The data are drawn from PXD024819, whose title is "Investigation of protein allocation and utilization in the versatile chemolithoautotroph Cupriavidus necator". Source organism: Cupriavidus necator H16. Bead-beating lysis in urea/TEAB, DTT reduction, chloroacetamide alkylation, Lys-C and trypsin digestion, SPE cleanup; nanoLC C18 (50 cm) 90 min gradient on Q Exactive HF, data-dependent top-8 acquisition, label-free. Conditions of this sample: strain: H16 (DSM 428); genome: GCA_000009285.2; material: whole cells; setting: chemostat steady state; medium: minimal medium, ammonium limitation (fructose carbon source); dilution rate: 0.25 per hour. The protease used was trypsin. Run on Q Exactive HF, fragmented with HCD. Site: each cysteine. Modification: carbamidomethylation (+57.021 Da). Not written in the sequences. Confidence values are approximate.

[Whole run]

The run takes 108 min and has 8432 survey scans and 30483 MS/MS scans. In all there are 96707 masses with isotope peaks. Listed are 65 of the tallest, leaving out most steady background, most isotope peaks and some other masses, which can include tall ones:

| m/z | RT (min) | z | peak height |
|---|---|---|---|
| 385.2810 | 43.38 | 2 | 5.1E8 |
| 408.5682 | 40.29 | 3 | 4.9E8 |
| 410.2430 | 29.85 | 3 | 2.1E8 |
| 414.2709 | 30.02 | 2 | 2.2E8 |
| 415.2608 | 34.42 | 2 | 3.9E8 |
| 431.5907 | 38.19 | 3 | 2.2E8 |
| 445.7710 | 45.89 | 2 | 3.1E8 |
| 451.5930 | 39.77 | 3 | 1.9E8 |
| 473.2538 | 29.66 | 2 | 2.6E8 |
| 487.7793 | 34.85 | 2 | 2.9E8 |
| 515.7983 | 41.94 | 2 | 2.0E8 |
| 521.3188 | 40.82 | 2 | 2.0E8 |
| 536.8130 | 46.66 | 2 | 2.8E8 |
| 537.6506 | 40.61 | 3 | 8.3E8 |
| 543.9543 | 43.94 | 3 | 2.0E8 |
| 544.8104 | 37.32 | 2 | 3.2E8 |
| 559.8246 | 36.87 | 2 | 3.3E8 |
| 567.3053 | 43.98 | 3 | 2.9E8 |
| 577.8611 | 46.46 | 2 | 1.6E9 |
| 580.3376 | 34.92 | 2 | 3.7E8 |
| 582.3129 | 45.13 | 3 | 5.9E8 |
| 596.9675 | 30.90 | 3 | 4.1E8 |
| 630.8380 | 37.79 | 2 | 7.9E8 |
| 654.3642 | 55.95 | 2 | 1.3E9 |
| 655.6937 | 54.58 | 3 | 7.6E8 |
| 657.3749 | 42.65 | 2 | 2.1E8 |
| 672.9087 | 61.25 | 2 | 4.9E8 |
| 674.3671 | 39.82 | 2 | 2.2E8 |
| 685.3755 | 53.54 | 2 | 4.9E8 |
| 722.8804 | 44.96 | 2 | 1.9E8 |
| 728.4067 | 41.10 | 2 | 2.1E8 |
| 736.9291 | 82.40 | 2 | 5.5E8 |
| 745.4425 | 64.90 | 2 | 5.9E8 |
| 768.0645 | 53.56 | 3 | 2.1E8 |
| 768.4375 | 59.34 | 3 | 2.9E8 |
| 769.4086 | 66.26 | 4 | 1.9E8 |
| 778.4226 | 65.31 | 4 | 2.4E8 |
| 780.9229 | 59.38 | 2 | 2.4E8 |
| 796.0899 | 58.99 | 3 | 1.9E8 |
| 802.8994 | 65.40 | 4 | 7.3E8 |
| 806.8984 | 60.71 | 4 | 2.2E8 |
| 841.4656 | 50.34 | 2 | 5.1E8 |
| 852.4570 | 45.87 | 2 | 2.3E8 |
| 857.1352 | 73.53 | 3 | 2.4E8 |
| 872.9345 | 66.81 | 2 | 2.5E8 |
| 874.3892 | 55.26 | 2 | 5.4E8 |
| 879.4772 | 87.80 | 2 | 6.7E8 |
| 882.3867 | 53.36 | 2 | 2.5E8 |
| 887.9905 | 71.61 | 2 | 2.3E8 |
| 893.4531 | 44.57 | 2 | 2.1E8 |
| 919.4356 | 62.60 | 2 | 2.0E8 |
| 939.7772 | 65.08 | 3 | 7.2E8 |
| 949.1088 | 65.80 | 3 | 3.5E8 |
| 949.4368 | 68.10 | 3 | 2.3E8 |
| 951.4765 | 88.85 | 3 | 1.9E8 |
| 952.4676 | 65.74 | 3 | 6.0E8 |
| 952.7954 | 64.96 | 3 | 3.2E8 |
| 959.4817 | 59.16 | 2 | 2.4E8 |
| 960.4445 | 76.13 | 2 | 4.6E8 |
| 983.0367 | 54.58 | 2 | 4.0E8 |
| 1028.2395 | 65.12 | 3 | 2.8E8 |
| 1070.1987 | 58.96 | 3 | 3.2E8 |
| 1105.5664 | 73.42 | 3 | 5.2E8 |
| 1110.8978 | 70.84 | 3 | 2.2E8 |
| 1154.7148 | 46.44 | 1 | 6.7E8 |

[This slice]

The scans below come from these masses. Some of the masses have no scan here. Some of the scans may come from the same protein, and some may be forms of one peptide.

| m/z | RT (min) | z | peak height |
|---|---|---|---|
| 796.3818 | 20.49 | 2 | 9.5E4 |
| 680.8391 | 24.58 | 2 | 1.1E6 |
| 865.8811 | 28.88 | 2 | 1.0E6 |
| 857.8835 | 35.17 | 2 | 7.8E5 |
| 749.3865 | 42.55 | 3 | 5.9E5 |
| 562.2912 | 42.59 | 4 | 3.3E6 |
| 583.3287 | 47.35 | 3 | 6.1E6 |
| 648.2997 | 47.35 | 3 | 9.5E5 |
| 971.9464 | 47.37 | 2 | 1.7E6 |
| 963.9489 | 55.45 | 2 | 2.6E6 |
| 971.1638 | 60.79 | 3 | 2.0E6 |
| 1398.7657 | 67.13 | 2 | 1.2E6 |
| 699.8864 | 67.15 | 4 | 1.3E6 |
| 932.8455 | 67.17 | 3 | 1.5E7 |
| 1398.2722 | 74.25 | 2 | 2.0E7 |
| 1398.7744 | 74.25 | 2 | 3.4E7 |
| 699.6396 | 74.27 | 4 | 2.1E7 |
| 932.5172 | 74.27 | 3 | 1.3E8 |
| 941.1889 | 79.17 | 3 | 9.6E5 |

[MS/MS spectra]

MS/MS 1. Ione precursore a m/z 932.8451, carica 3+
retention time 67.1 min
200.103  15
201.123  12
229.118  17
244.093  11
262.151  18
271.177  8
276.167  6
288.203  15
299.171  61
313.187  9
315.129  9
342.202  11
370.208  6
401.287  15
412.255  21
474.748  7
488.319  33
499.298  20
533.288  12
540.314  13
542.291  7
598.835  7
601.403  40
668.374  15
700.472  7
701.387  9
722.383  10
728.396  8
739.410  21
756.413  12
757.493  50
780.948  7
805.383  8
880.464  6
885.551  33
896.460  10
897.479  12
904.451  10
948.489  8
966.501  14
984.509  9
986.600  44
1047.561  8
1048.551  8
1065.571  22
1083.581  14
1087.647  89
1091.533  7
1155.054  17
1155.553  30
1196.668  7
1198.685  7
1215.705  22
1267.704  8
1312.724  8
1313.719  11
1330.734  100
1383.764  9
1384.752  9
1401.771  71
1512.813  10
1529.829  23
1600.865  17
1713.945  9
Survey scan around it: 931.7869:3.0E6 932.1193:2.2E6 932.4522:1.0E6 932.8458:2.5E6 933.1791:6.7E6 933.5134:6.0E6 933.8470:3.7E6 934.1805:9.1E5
Interpretation: ANILQQAGTSVLAQAN[Deamidated]QTTQGVLSLLR
Certainty: 99%
Annotation: y2 = 288.203; y3 = 401.287; y4 = 488.319; y5 = 601.403; y6 = 700.472; y7 = 757.493; y8 = 885.551; y9 = 986.600; y10 = 1087.647; y11 = 1215.705; y12 = 1330.734; y13 = 1401.771; y13^2 = 701.387; y14 = 1529.829; y15 = 1600.865; y16 = 1713.945; b3 = 299.171; b4 = 412.255; b5 = 540.314; b6 = 668.374; b7 = 739.410; b9 = 897.479; b10 = 984.509; b11 = 1083.581; b12 = 1196.668; b13 = 1267.704; y11-17 = 1198.685; y12-18 = 1312.724; y13-18 = 1383.764; y13-17 = 1384.752; y14-17 = 1512.813; y14-18^2 = 756.413; b7-17 = 722.383; b10-18 = 966.501; b11-18 = 1065.571; a3 = 271.177; QA internal = 200.103; LS internal = 201.123; N[Deamidated]Q internal = 244.093; LAQ internal = 313.187; QAN[Deamidated] internal = 315.129; LQQ internal = 370.208; y12-18 13C = 1313.719

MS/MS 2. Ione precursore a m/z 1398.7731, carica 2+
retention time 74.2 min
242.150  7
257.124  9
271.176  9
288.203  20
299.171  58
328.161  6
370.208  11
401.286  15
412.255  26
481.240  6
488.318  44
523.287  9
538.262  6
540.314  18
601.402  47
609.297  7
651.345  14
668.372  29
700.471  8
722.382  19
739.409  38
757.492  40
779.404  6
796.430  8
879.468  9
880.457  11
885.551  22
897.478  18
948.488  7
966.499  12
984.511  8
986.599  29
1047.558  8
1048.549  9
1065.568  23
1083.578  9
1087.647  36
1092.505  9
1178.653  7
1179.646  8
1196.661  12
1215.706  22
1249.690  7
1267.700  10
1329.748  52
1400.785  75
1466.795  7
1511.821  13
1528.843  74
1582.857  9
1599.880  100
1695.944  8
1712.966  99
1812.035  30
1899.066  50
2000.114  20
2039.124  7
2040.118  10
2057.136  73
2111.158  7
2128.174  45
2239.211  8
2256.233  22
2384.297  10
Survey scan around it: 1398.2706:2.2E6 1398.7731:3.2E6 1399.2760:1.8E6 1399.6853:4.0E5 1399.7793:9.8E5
Interpretation: ANILQQAGTSVLAQANQTTQGVLSLLR via the M+1 peak
Certainty: 99%
Annotation: y2 = 288.203; y3 = 401.286; y4 = 488.318; y5 = 601.402; y6 = 700.471; y7 = 757.492; y8 = 885.551; y9 = 986.599; y10 = 1087.647; y11 = 1215.706; y12 = 1329.748; y13 = 1400.785; y14 = 1528.843; y15 = 1599.880; y16 = 1712.966; y17 = 1812.035; y18 = 1899.066; y19 = 2000.114; y20 = 2057.136; y21 = 2128.174; y22 = 2256.233; y23 = 2384.297; b3 = 299.171; b4 = 412.255; b5 = 540.314; b6 = 668.372; b7 = 739.409; b8 = 796.430; b9 = 897.478; b10 = 984.511; b11 = 1083.578; b12 = 1196.661; b13 = 1267.700; b15 = 1466.795; y14-17 = 1511.821; y15-17 = 1582.857; y16-17 = 1695.944; y20-18 = 2039.124; y20-17 = 2040.118; y21-17 = 2111.158; y22-17 = 2239.211; b5-17 = 523.287; b6-17 = 651.345; b7-17 = 722.382; b8-17 = 779.404; b9-18 = 879.468; b9-17 = 880.457; b10-18 = 966.499; b11-18 = 1065.568; b12-18 = 1178.653; b12-17 = 1179.646; b13-18 = 1249.690; a3 = 271.176; LQ internal = 242.150; QQ internal = 257.124; QQA internal = 328.161; LQQ internal = 370.208

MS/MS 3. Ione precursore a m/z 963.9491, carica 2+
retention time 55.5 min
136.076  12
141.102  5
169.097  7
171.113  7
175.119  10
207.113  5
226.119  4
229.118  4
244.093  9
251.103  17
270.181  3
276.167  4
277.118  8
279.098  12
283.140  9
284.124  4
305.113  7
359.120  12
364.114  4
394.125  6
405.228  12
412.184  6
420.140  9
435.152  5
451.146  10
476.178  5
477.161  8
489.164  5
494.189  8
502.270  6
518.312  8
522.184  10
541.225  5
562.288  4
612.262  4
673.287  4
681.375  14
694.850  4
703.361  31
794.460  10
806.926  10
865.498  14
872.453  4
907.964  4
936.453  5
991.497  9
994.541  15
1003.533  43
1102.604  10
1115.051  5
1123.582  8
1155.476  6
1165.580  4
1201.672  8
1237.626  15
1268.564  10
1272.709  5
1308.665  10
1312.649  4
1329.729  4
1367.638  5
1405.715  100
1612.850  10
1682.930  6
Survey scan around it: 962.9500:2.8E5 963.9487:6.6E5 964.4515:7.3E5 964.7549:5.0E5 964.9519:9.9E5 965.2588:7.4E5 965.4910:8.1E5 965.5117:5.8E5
Interpretation: DYDGAPANEEALYIMVR
Certainty: 99%
Annotation: y1 = 175.119; y3 = 405.228; y4 = 518.312; y5 = 681.375; y6 = 794.460; y7 = 865.498; y8 = 994.541; y9 = 1123.582; y10 = 1237.626; y11 = 1308.665; y12 = 1405.715; y12^2 = 703.361; b2 = 279.098; b3 = 394.125; b4 = 451.146; b5 = 522.184; y12-17^2 = 694.850; a2 = 251.103; a5 = 494.189; AP-28 internal = 141.102; AP internal = 169.097; GAP internal = 226.119; NE internal = 244.093; PAN internal = 283.140; PANE internal = 412.184; PANEE internal = 541.225; PANEEA internal = 612.262; imm. Y = 136.076

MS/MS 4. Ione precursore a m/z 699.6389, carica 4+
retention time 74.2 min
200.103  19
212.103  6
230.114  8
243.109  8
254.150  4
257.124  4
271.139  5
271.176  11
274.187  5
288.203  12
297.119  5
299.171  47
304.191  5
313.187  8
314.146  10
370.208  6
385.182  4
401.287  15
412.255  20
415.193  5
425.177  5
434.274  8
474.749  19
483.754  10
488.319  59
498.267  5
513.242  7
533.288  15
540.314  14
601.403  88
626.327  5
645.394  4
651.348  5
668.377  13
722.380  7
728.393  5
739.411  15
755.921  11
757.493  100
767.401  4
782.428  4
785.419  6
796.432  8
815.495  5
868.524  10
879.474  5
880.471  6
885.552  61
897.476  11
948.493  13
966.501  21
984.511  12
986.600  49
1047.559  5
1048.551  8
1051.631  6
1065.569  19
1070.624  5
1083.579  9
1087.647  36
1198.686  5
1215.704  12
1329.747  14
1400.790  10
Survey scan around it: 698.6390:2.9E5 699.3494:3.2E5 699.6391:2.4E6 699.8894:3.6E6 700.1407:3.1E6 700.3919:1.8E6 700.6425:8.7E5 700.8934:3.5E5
Compared with scan 1, this peptide measures about 0.99 Da lighter. Shared peaks include that scan's y3, y4, y5, y7, y8, y9, y10 and y11. Shifted by that mass: scan 1's y12 to 1329.747, y13 to 1400.790.
Interpretation: ANILQQAGTSVLAQANQTTQGVLSLLR
Certainty: 99%
Annotation: y2 = 288.203; y3 = 401.287; y4 = 488.319; y5 = 601.403; y7 = 757.493; y8 = 885.552; y9 = 986.600; y10 = 1087.647; y11 = 1215.704; y12 = 1329.747; y13 = 1400.790; b3 = 299.171; b4 = 412.255; b5 = 540.314; b6 = 668.377; b7 = 739.411; b8 = 796.432; b9 = 897.476; b10 = 984.511; b11 = 1083.579; y8-17 = 868.524; y8-18^2 = 434.274; y10-17 = 1070.624; y11-17 = 1198.686; y14-18^2 = 755.921; b6-17 = 651.348; b7-17 = 722.380; b9-18 = 879.474; b10-18 = 966.501; b11-18 = 1065.569; a3 = 271.176; QA internal = 200.103; QT-18 internal = 212.103; QT internal = 230.114; NQ internal = 243.109; QQ internal = 257.124; AQA internal = 271.139; LAQ internal = 313.187; QAN internal = 314.146; LQQ internal = 370.208; QQAG internal = 385.182; ANQT internal = 415.193

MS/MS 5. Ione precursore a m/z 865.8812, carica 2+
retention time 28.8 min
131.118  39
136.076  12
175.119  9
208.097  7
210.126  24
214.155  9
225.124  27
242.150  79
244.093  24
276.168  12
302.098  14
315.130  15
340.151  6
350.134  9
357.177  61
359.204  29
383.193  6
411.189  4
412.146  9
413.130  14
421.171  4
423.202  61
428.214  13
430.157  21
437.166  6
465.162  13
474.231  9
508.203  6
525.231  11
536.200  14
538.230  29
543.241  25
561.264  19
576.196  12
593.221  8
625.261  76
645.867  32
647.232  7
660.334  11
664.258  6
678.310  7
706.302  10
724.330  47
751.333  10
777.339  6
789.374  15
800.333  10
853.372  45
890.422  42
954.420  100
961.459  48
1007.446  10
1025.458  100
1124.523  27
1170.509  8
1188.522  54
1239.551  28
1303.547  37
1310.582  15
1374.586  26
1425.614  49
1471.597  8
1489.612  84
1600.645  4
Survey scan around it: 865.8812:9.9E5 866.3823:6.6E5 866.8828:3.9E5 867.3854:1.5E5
Interpretation: IQDADYATEVSN[Deamidated]M[Oxidation]TR
Certainty: 99%
Annotation: y1 = 175.119; y2 = 276.168; y3 = 423.202; y4 = 538.230; y5 = 625.261; y6 = 724.330; y7 = 853.372; y8 = 954.420; y9 = 1025.458; y10 = 1188.522; y11 = 1303.547; y12 = 1374.586; y13 = 1489.612; b2 = 242.150; b3 = 357.177; b4 = 428.214; b5 = 543.241; b6 = 706.302; b7 = 777.339; y3-64 = 359.204; y4-64 = 474.231; y5-64 = 561.264; y6-64 = 660.334; y7-64 = 789.374; y8-64 = 890.422; y9-64 = 961.459; y10-64 = 1124.523; y10-18 = 1170.509; y11-64 = 1239.551; y12-64 = 1310.582; y13-64 = 1425.614; y13-18 = 1471.597; y14-17 = 1600.645; y14-18^2 = 800.333; b2-17 = 225.124; b3-17 = 340.151; b4-17 = 411.189; b5-18 = 525.231; a2 = 214.155; a6 = 678.310; QD internal = 244.093; DAD internal = 302.098; QDA internal = 315.130; ADY internal = 350.134; ADYA internal = 421.171; QDAD internal = 430.157; DADY internal = 465.162; imm. Y = 136.076

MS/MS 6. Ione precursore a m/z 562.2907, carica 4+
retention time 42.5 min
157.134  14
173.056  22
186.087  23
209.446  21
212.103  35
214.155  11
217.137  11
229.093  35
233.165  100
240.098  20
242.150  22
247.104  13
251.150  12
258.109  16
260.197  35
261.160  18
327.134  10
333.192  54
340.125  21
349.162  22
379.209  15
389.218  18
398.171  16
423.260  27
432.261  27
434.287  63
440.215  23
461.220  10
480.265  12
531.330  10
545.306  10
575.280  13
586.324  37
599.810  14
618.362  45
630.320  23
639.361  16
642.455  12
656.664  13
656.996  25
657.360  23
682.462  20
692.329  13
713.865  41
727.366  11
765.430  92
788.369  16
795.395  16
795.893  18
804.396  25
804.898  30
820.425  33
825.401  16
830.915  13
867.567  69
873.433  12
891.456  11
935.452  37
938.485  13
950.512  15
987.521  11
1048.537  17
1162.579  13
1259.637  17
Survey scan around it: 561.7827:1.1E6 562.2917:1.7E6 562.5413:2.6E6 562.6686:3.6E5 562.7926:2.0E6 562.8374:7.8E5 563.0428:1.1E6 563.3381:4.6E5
Interpretation: FIQLHPNHPNIDYAYYLK
Certainty: 99%
Annotation: y2 = 260.197; y3 = 423.260; y4 = 586.324; y5 = 657.360; y6 = 820.425; y7 = 935.452; y8 = 1048.537; y9 = 1162.579; y10 = 1259.637; y10^2 = 630.320; y13^2 = 804.396; b2 = 261.160; b3 = 389.218; b5 = 639.361; b8 = 987.521; b10^2 = 599.810; b12^2 = 713.865; b13^2 = 795.395; b14^2 = 830.915; a2 = 233.165; HPN internal = 349.162; QLH internal = 379.209; YAY internal = 398.171; YYL internal = 440.215; b13^2 13C = 795.893; y13^2 13C = 804.898
Probably mixed in: GDGQFSVVWK, 2+, precursor 561.78. Ions: b2 = 173.056; y2 = 333.192; y3 = 432.261; y4 = 531.330; y5 = 618.362; y6 = 765.430; y8 = 950.512

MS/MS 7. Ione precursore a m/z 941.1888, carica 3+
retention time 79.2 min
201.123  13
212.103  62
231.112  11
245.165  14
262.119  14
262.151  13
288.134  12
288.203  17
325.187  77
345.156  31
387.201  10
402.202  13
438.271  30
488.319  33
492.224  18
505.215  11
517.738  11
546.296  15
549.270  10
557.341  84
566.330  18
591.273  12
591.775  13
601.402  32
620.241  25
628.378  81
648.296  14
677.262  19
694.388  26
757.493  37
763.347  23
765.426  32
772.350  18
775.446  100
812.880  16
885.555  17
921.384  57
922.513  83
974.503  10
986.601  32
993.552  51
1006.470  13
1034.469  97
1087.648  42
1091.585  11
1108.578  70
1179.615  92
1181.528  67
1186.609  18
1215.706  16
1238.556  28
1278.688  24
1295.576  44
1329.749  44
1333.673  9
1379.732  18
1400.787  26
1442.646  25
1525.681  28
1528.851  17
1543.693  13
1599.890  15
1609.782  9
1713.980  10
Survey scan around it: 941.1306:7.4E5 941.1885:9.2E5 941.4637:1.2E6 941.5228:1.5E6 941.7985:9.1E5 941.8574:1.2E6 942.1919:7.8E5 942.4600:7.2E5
Against scan 4, the neutral mass is about 26.02 Da heavier. Recurring here: scan 4's y5, y7, y8, y9, y10, y11, y12 and y13. Shifted by that mass: scan 4's b3 to 325.187, b4 to 438.271, b5 to 566.330, b6 to 694.388, b7 to 765.426.
Interpretation: [Delta:H(2)C(2)]-ANILQQAGTSVLAQANQTTQGVLSLLR
Certainty: 85%
Annotation: y2 = 288.203; y4 = 488.319; y5 = 601.402; y7 = 757.493; y8 = 885.555; y9 = 986.601; y10 = 1087.648; y11 = 1215.706; y12 = 1329.749; y13 = 1400.787; y14 = 1528.851; y15 = 1599.890; b2 = 212.103; b3 = 325.187; b4 = 438.271; b5 = 566.330; b6 = 694.388; b7 = 765.426; b11-18 = 1091.585

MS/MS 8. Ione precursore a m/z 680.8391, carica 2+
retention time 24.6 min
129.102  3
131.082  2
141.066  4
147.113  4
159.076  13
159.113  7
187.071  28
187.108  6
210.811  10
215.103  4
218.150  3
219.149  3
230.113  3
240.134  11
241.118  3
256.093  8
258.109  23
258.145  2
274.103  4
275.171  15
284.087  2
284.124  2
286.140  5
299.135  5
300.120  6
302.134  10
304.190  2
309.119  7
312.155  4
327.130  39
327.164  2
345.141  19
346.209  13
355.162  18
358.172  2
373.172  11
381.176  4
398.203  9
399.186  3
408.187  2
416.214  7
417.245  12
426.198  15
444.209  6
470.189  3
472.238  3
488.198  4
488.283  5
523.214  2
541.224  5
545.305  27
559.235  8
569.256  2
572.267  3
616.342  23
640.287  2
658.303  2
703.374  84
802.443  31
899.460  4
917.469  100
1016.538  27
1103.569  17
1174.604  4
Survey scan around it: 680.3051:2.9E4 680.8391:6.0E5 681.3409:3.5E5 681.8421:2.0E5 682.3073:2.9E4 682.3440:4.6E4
Interpretation: ADASVDVSAGAAAGAK
Certainty: 99%
Annotation: y1 = 147.113; y2 = 218.150; y3 = 275.171; y4 = 346.209; y5 = 417.245; y6 = 488.283; y7 = 545.305; y8 = 616.342; y9 = 703.374; y10 = 802.443; y11 = 917.469; y12 = 1016.538; y13 = 1103.569; y14 = 1174.604; b2 = 187.071; b3 = 258.109; b4 = 345.141; b5 = 444.209; b6 = 559.235; b7 = 658.303; y1-18 = 129.102; y3-17 = 258.145; y11-18 = 899.460; b4-18 = 327.130; b5-18 = 426.198; b6-18 = 541.224; a2 = 159.076; a3 = 230.113; a5 = 416.214; SV-28 internal = 159.113; SV internal = 187.108; VD internal = 215.103; DAS-18 internal = 256.093; DAS internal = 274.103; SVD-18 internal = 284.124; SVD internal = 302.134; DASV internal = 373.172

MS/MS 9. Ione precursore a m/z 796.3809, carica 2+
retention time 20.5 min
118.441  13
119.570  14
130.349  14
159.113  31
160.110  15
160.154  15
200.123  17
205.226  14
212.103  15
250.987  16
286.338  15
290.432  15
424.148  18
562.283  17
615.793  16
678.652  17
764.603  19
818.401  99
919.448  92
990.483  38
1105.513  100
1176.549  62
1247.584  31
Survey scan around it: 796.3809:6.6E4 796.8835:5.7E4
Interpretation: SVGTAADATGGAAADAGTK
Certainty: 90%
Annotation: y6 = 562.283; y10 = 818.401; y11 = 919.448; y12 = 990.483; y13 = 1105.513; y14 = 1176.549; y15 = 1247.584; a2 = 159.113

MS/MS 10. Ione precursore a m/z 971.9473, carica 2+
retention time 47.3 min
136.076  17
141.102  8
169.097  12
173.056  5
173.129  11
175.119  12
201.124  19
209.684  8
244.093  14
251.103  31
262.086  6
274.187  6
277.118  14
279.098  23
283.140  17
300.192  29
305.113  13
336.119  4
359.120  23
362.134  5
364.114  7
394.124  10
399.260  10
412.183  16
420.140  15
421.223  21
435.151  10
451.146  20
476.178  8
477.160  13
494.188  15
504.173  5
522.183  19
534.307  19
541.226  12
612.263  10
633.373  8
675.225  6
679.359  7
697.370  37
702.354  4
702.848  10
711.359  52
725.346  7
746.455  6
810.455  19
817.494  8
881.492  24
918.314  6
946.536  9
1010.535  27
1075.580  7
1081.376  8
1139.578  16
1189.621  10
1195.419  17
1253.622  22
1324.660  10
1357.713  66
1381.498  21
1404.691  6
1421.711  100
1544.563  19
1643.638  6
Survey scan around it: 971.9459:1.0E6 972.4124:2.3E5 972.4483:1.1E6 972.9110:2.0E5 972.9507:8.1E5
Against scan 3, the neutral mass is about 16.00 Da heavier. The peaks in common include that scan's b2, b3, b4, b5 and y1. Moved by the same mass: scan 3's y3 to 421.223, y4 to 534.307, y5 to 697.370, y6 to 810.455, y7 to 881.492.
Interpretation: DYDGAPANEEALYIM[Oxidation]VR
Certainty: 99%
Annotation: y1 = 175.119; y2 = 274.187; y3 = 421.223; y4 = 534.307; y5 = 697.370; y6 = 810.455; y7 = 881.492; y8 = 1010.535; y9 = 1139.578; y10 = 1253.622; y11 = 1324.660; y12 = 1421.711; y12^2 = 711.359; b2 = 279.098; b3 = 394.124; b4 = 451.146; b5 = 522.183; y5-64 = 633.373; y6-64 = 746.455; y7-64 = 817.494; y8-64 = 946.536; y9-64 = 1075.580; y10-64 = 1189.621; y12-64 = 1357.713; y12-17 = 1404.691; y12-64^2 = 679.359; y12-18^2 = 702.354; y12-17^2 = 702.848; b5-18 = 504.173; a2 = 251.103; a5 = 494.188; AP-28 internal = 141.102; AP internal = 169.097; DG internal = 173.056; NE internal = 244.093; PAN internal = 283.140; YDG internal = 336.119; PANE internal = 412.183; PANEE internal = 541.226; PANEEA internal = 612.263; imm. Y = 136.076

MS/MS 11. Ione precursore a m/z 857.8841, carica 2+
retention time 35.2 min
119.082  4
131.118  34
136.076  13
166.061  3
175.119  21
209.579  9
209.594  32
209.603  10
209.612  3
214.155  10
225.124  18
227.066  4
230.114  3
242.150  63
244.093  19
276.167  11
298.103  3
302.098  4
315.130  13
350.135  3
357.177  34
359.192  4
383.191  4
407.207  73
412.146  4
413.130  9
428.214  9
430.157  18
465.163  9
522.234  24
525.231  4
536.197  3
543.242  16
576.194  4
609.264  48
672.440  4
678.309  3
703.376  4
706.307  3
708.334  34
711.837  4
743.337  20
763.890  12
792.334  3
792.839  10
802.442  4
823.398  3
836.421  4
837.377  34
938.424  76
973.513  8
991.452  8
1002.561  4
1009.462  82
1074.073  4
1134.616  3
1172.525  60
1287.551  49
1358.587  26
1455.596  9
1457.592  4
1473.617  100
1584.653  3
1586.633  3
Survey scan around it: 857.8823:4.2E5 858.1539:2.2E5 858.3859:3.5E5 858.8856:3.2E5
Compared with scan 5, this peptide measures about 15.99 Da lighter. Shared peaks include scan 5's b2, b3, b4, b5, b6, y1 and y2. Shifted by that mass: that scan's y3 to 407.207, y4 to 522.234, y5 to 609.264, y6 to 708.334, y7 to 837.377.
Interpretation: IQDADYATEVSN[Deamidated]MTR
Certainty: 99%
Annotation: y1 = 175.119; y2 = 276.167; y3 = 407.207; y4 = 522.234; y5 = 609.264; y6 = 708.334; y7 = 837.377; y8 = 938.424; y9 = 1009.462; y10 = 1172.525; y11 = 1287.551; y12 = 1358.587; y13 = 1473.617; b2 = 242.150; b3 = 357.177; b4 = 428.214; b5 = 543.242; b6 = 706.307; y9-18 = 991.452; y13-18 = 1455.596; y14-17 = 1584.653; y14-18^2 = 792.334; b2-17 = 225.124; b5-18 = 525.231; a2 = 214.155; a6 = 678.309; QD internal = 244.093; DAD internal = 302.098; QDA internal = 315.130; ADY internal = 350.135; QDAD internal = 430.157; DADY internal = 465.163; imm. Y = 136.076

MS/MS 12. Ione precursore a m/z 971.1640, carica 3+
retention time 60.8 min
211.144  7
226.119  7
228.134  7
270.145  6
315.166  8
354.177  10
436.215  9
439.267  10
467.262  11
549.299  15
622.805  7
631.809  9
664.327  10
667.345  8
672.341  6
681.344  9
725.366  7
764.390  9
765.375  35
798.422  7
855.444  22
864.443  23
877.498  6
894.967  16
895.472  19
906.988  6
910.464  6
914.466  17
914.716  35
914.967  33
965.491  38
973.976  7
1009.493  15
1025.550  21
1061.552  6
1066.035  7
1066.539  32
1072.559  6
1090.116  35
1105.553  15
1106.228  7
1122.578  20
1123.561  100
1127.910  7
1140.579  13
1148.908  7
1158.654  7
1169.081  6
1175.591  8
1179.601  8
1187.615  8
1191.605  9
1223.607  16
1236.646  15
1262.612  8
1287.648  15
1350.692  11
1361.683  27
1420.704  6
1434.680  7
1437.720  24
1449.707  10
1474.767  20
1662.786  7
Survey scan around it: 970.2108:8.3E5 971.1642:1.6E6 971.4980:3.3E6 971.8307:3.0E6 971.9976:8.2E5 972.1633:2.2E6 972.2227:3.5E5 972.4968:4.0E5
Interpretation: SSLGAVQNRFDSVISNLGTTVTN[Deamidated]LSSSR
Certainty: 99%
Annotation: y4 = 436.215; y5 = 549.299; y6 = 664.327; y7 = 765.375; y8 = 864.443; y9 = 965.491; y10 = 1066.539; y11 = 1123.561; y12 = 1236.646; y13 = 1350.692; y14 = 1437.720; b11 = 1175.591; b12 = 1262.612; b12^2 = 631.809; b13 = 1361.683; b13^2 = 681.344; b14 = 1474.767; b17^2 = 894.967; y11-18 = 1105.553; y14-17 = 1420.704; b3-18 = 270.145; b9-18 = 895.472; b12-18^2 = 622.805; b13-18^2 = 672.341; b18-18^2 = 914.466; b18-17^2 = 914.967; VQ internal = 228.134; ISN internal = 315.166

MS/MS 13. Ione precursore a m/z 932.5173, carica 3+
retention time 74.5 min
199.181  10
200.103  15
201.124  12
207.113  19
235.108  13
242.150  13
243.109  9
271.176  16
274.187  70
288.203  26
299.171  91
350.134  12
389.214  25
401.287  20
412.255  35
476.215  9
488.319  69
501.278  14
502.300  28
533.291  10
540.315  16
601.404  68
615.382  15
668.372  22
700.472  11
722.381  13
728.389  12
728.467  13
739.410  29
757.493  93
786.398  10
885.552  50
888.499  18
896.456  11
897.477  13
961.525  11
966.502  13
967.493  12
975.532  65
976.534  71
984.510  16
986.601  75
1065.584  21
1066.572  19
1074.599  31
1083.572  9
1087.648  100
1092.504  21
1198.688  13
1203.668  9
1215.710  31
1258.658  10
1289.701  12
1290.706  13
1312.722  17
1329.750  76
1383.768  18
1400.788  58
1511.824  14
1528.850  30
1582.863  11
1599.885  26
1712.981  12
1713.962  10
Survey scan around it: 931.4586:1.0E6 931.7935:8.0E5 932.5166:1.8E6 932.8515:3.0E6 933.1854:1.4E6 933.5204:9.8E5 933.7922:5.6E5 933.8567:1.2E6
The same neutral mass as scan 4, in a different charge state and at about the same time. Shared peaks include that scan's y5, y7, y8, y9, y10, y11, y12 and y13.
Interpretation: ANILQQAGTSVLAQANQTTQGVLSLLR
Certainty: 99%
Annotation: y2 = 288.203; y3 = 401.287; y4 = 488.319; y5 = 601.404; y6 = 700.472; y7 = 757.493; y8 = 885.552; y9 = 986.601; y10 = 1087.648; y11 = 1215.710; y12 = 1329.750; y13 = 1400.788; y14 = 1528.850; y15 = 1599.885; y16 = 1712.981; b3 = 299.171; b4 = 412.255; b5 = 540.315; b6 = 668.372; b7 = 739.410; b9 = 897.477; b10 = 984.510; b11 = 1083.572; y11-17 = 1198.688; y12-17 = 1312.722; y13-17 = 1383.768; y14-17 = 1511.824; y15-17 = 1582.863; b7-17 = 722.381; b10-18 = 966.502; b10-17 = 967.493; a3 = 271.176; QA internal = 200.103; LS internal = 201.124; LQ internal = 242.150; NQ internal = 243.109
Probably mixed in: SFTSAEQFLAAYDASQVSCLILDVR, 3+, precursor 931.12. Ions: b2 = 235.108; y2 = 274.187; y3 = 389.214; y4 = 502.300; y5 = 615.382; y6 = 728.467; y7 = 888.499; y8 = 975.532; y9 = 1074.599

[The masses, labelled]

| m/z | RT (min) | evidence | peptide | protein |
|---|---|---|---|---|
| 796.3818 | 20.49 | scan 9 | SVGTAADATGGAAADAGTK | Late embryogenesis abundant protein (Q0KFB7) |
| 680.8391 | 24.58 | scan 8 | ADASVDVSAGAAAGAK | Late embryogenesis abundant protein (Q0KFB7) |
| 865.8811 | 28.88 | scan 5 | IQDADYATEVSN[Deamidated]M[Oxidation]TR | fliC |
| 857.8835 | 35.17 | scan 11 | IQDADYATEVSN[Deamidated]MTR | fliC |
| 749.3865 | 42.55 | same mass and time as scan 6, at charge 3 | FIQLHPNHPNIDYAYYLK | bamD |
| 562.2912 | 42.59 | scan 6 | FIQLHPNHPNIDYAYYLK | bamD |
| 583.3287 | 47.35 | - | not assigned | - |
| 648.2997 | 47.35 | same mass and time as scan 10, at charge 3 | DYDGAPANEEALYIM[Oxidation]VR | bamD |
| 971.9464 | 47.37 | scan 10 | DYDGAPANEEALYIM[Oxidation]VR | bamD |
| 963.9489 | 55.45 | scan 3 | DYDGAPANEEALYIMVR | bamD |
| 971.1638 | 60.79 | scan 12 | SSLGAVQNRFDSVISNLGTTVTN[Deamidated]LSSSR | fliC |
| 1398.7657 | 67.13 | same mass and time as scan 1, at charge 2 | ANILQQAGTSVLAQAN[Deamidated]QTTQGVLSLLR | fliC |
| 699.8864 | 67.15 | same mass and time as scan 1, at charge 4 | ANILQQAGTSVLAQAN[Deamidated]QTTQGVLSLLR | fliC |
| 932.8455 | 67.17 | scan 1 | ANILQQAGTSVLAQAN[Deamidated]QTTQGVLSLLR | fliC |
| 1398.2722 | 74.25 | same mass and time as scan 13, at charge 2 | ANILQQAGTSVLAQANQTTQGVLSLLR | fliC |
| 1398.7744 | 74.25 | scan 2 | ANILQQAGTSVLAQANQTTQGVLSLLR via the M+1 peak | fliC |
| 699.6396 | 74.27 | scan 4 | ANILQQAGTSVLAQANQTTQGVLSLLR | fliC |
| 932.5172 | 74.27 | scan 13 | ANILQQAGTSVLAQANQTTQGVLSLLR | fliC |
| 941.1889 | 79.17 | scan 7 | [Delta:H(2)C(2)]-ANILQQAGTSVLAQANQTTQGVLSLLR | fliC |

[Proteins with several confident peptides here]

- Scans 1, 2, 4, 5, 7, 11, 12 and 13: 3 peptides of Flagellin (fliC, Q0JYN2). These scans cover residues 364-391 and 394-435 of its 435 residues.
- Scans 3, 6 and 10: 2 peptides of Outer membrane protein assembly factor BamD (bamD, Q0KBQ3). These scans cover residues 108-125 and 217-233 of its 276 residues.
- Scans 8 and 9: 2 peptides of Late embryogenesis abundant protein (H16_A0152, Q0KFB7). These scans cover residues 102-120 and 136-151 of its 153 residues.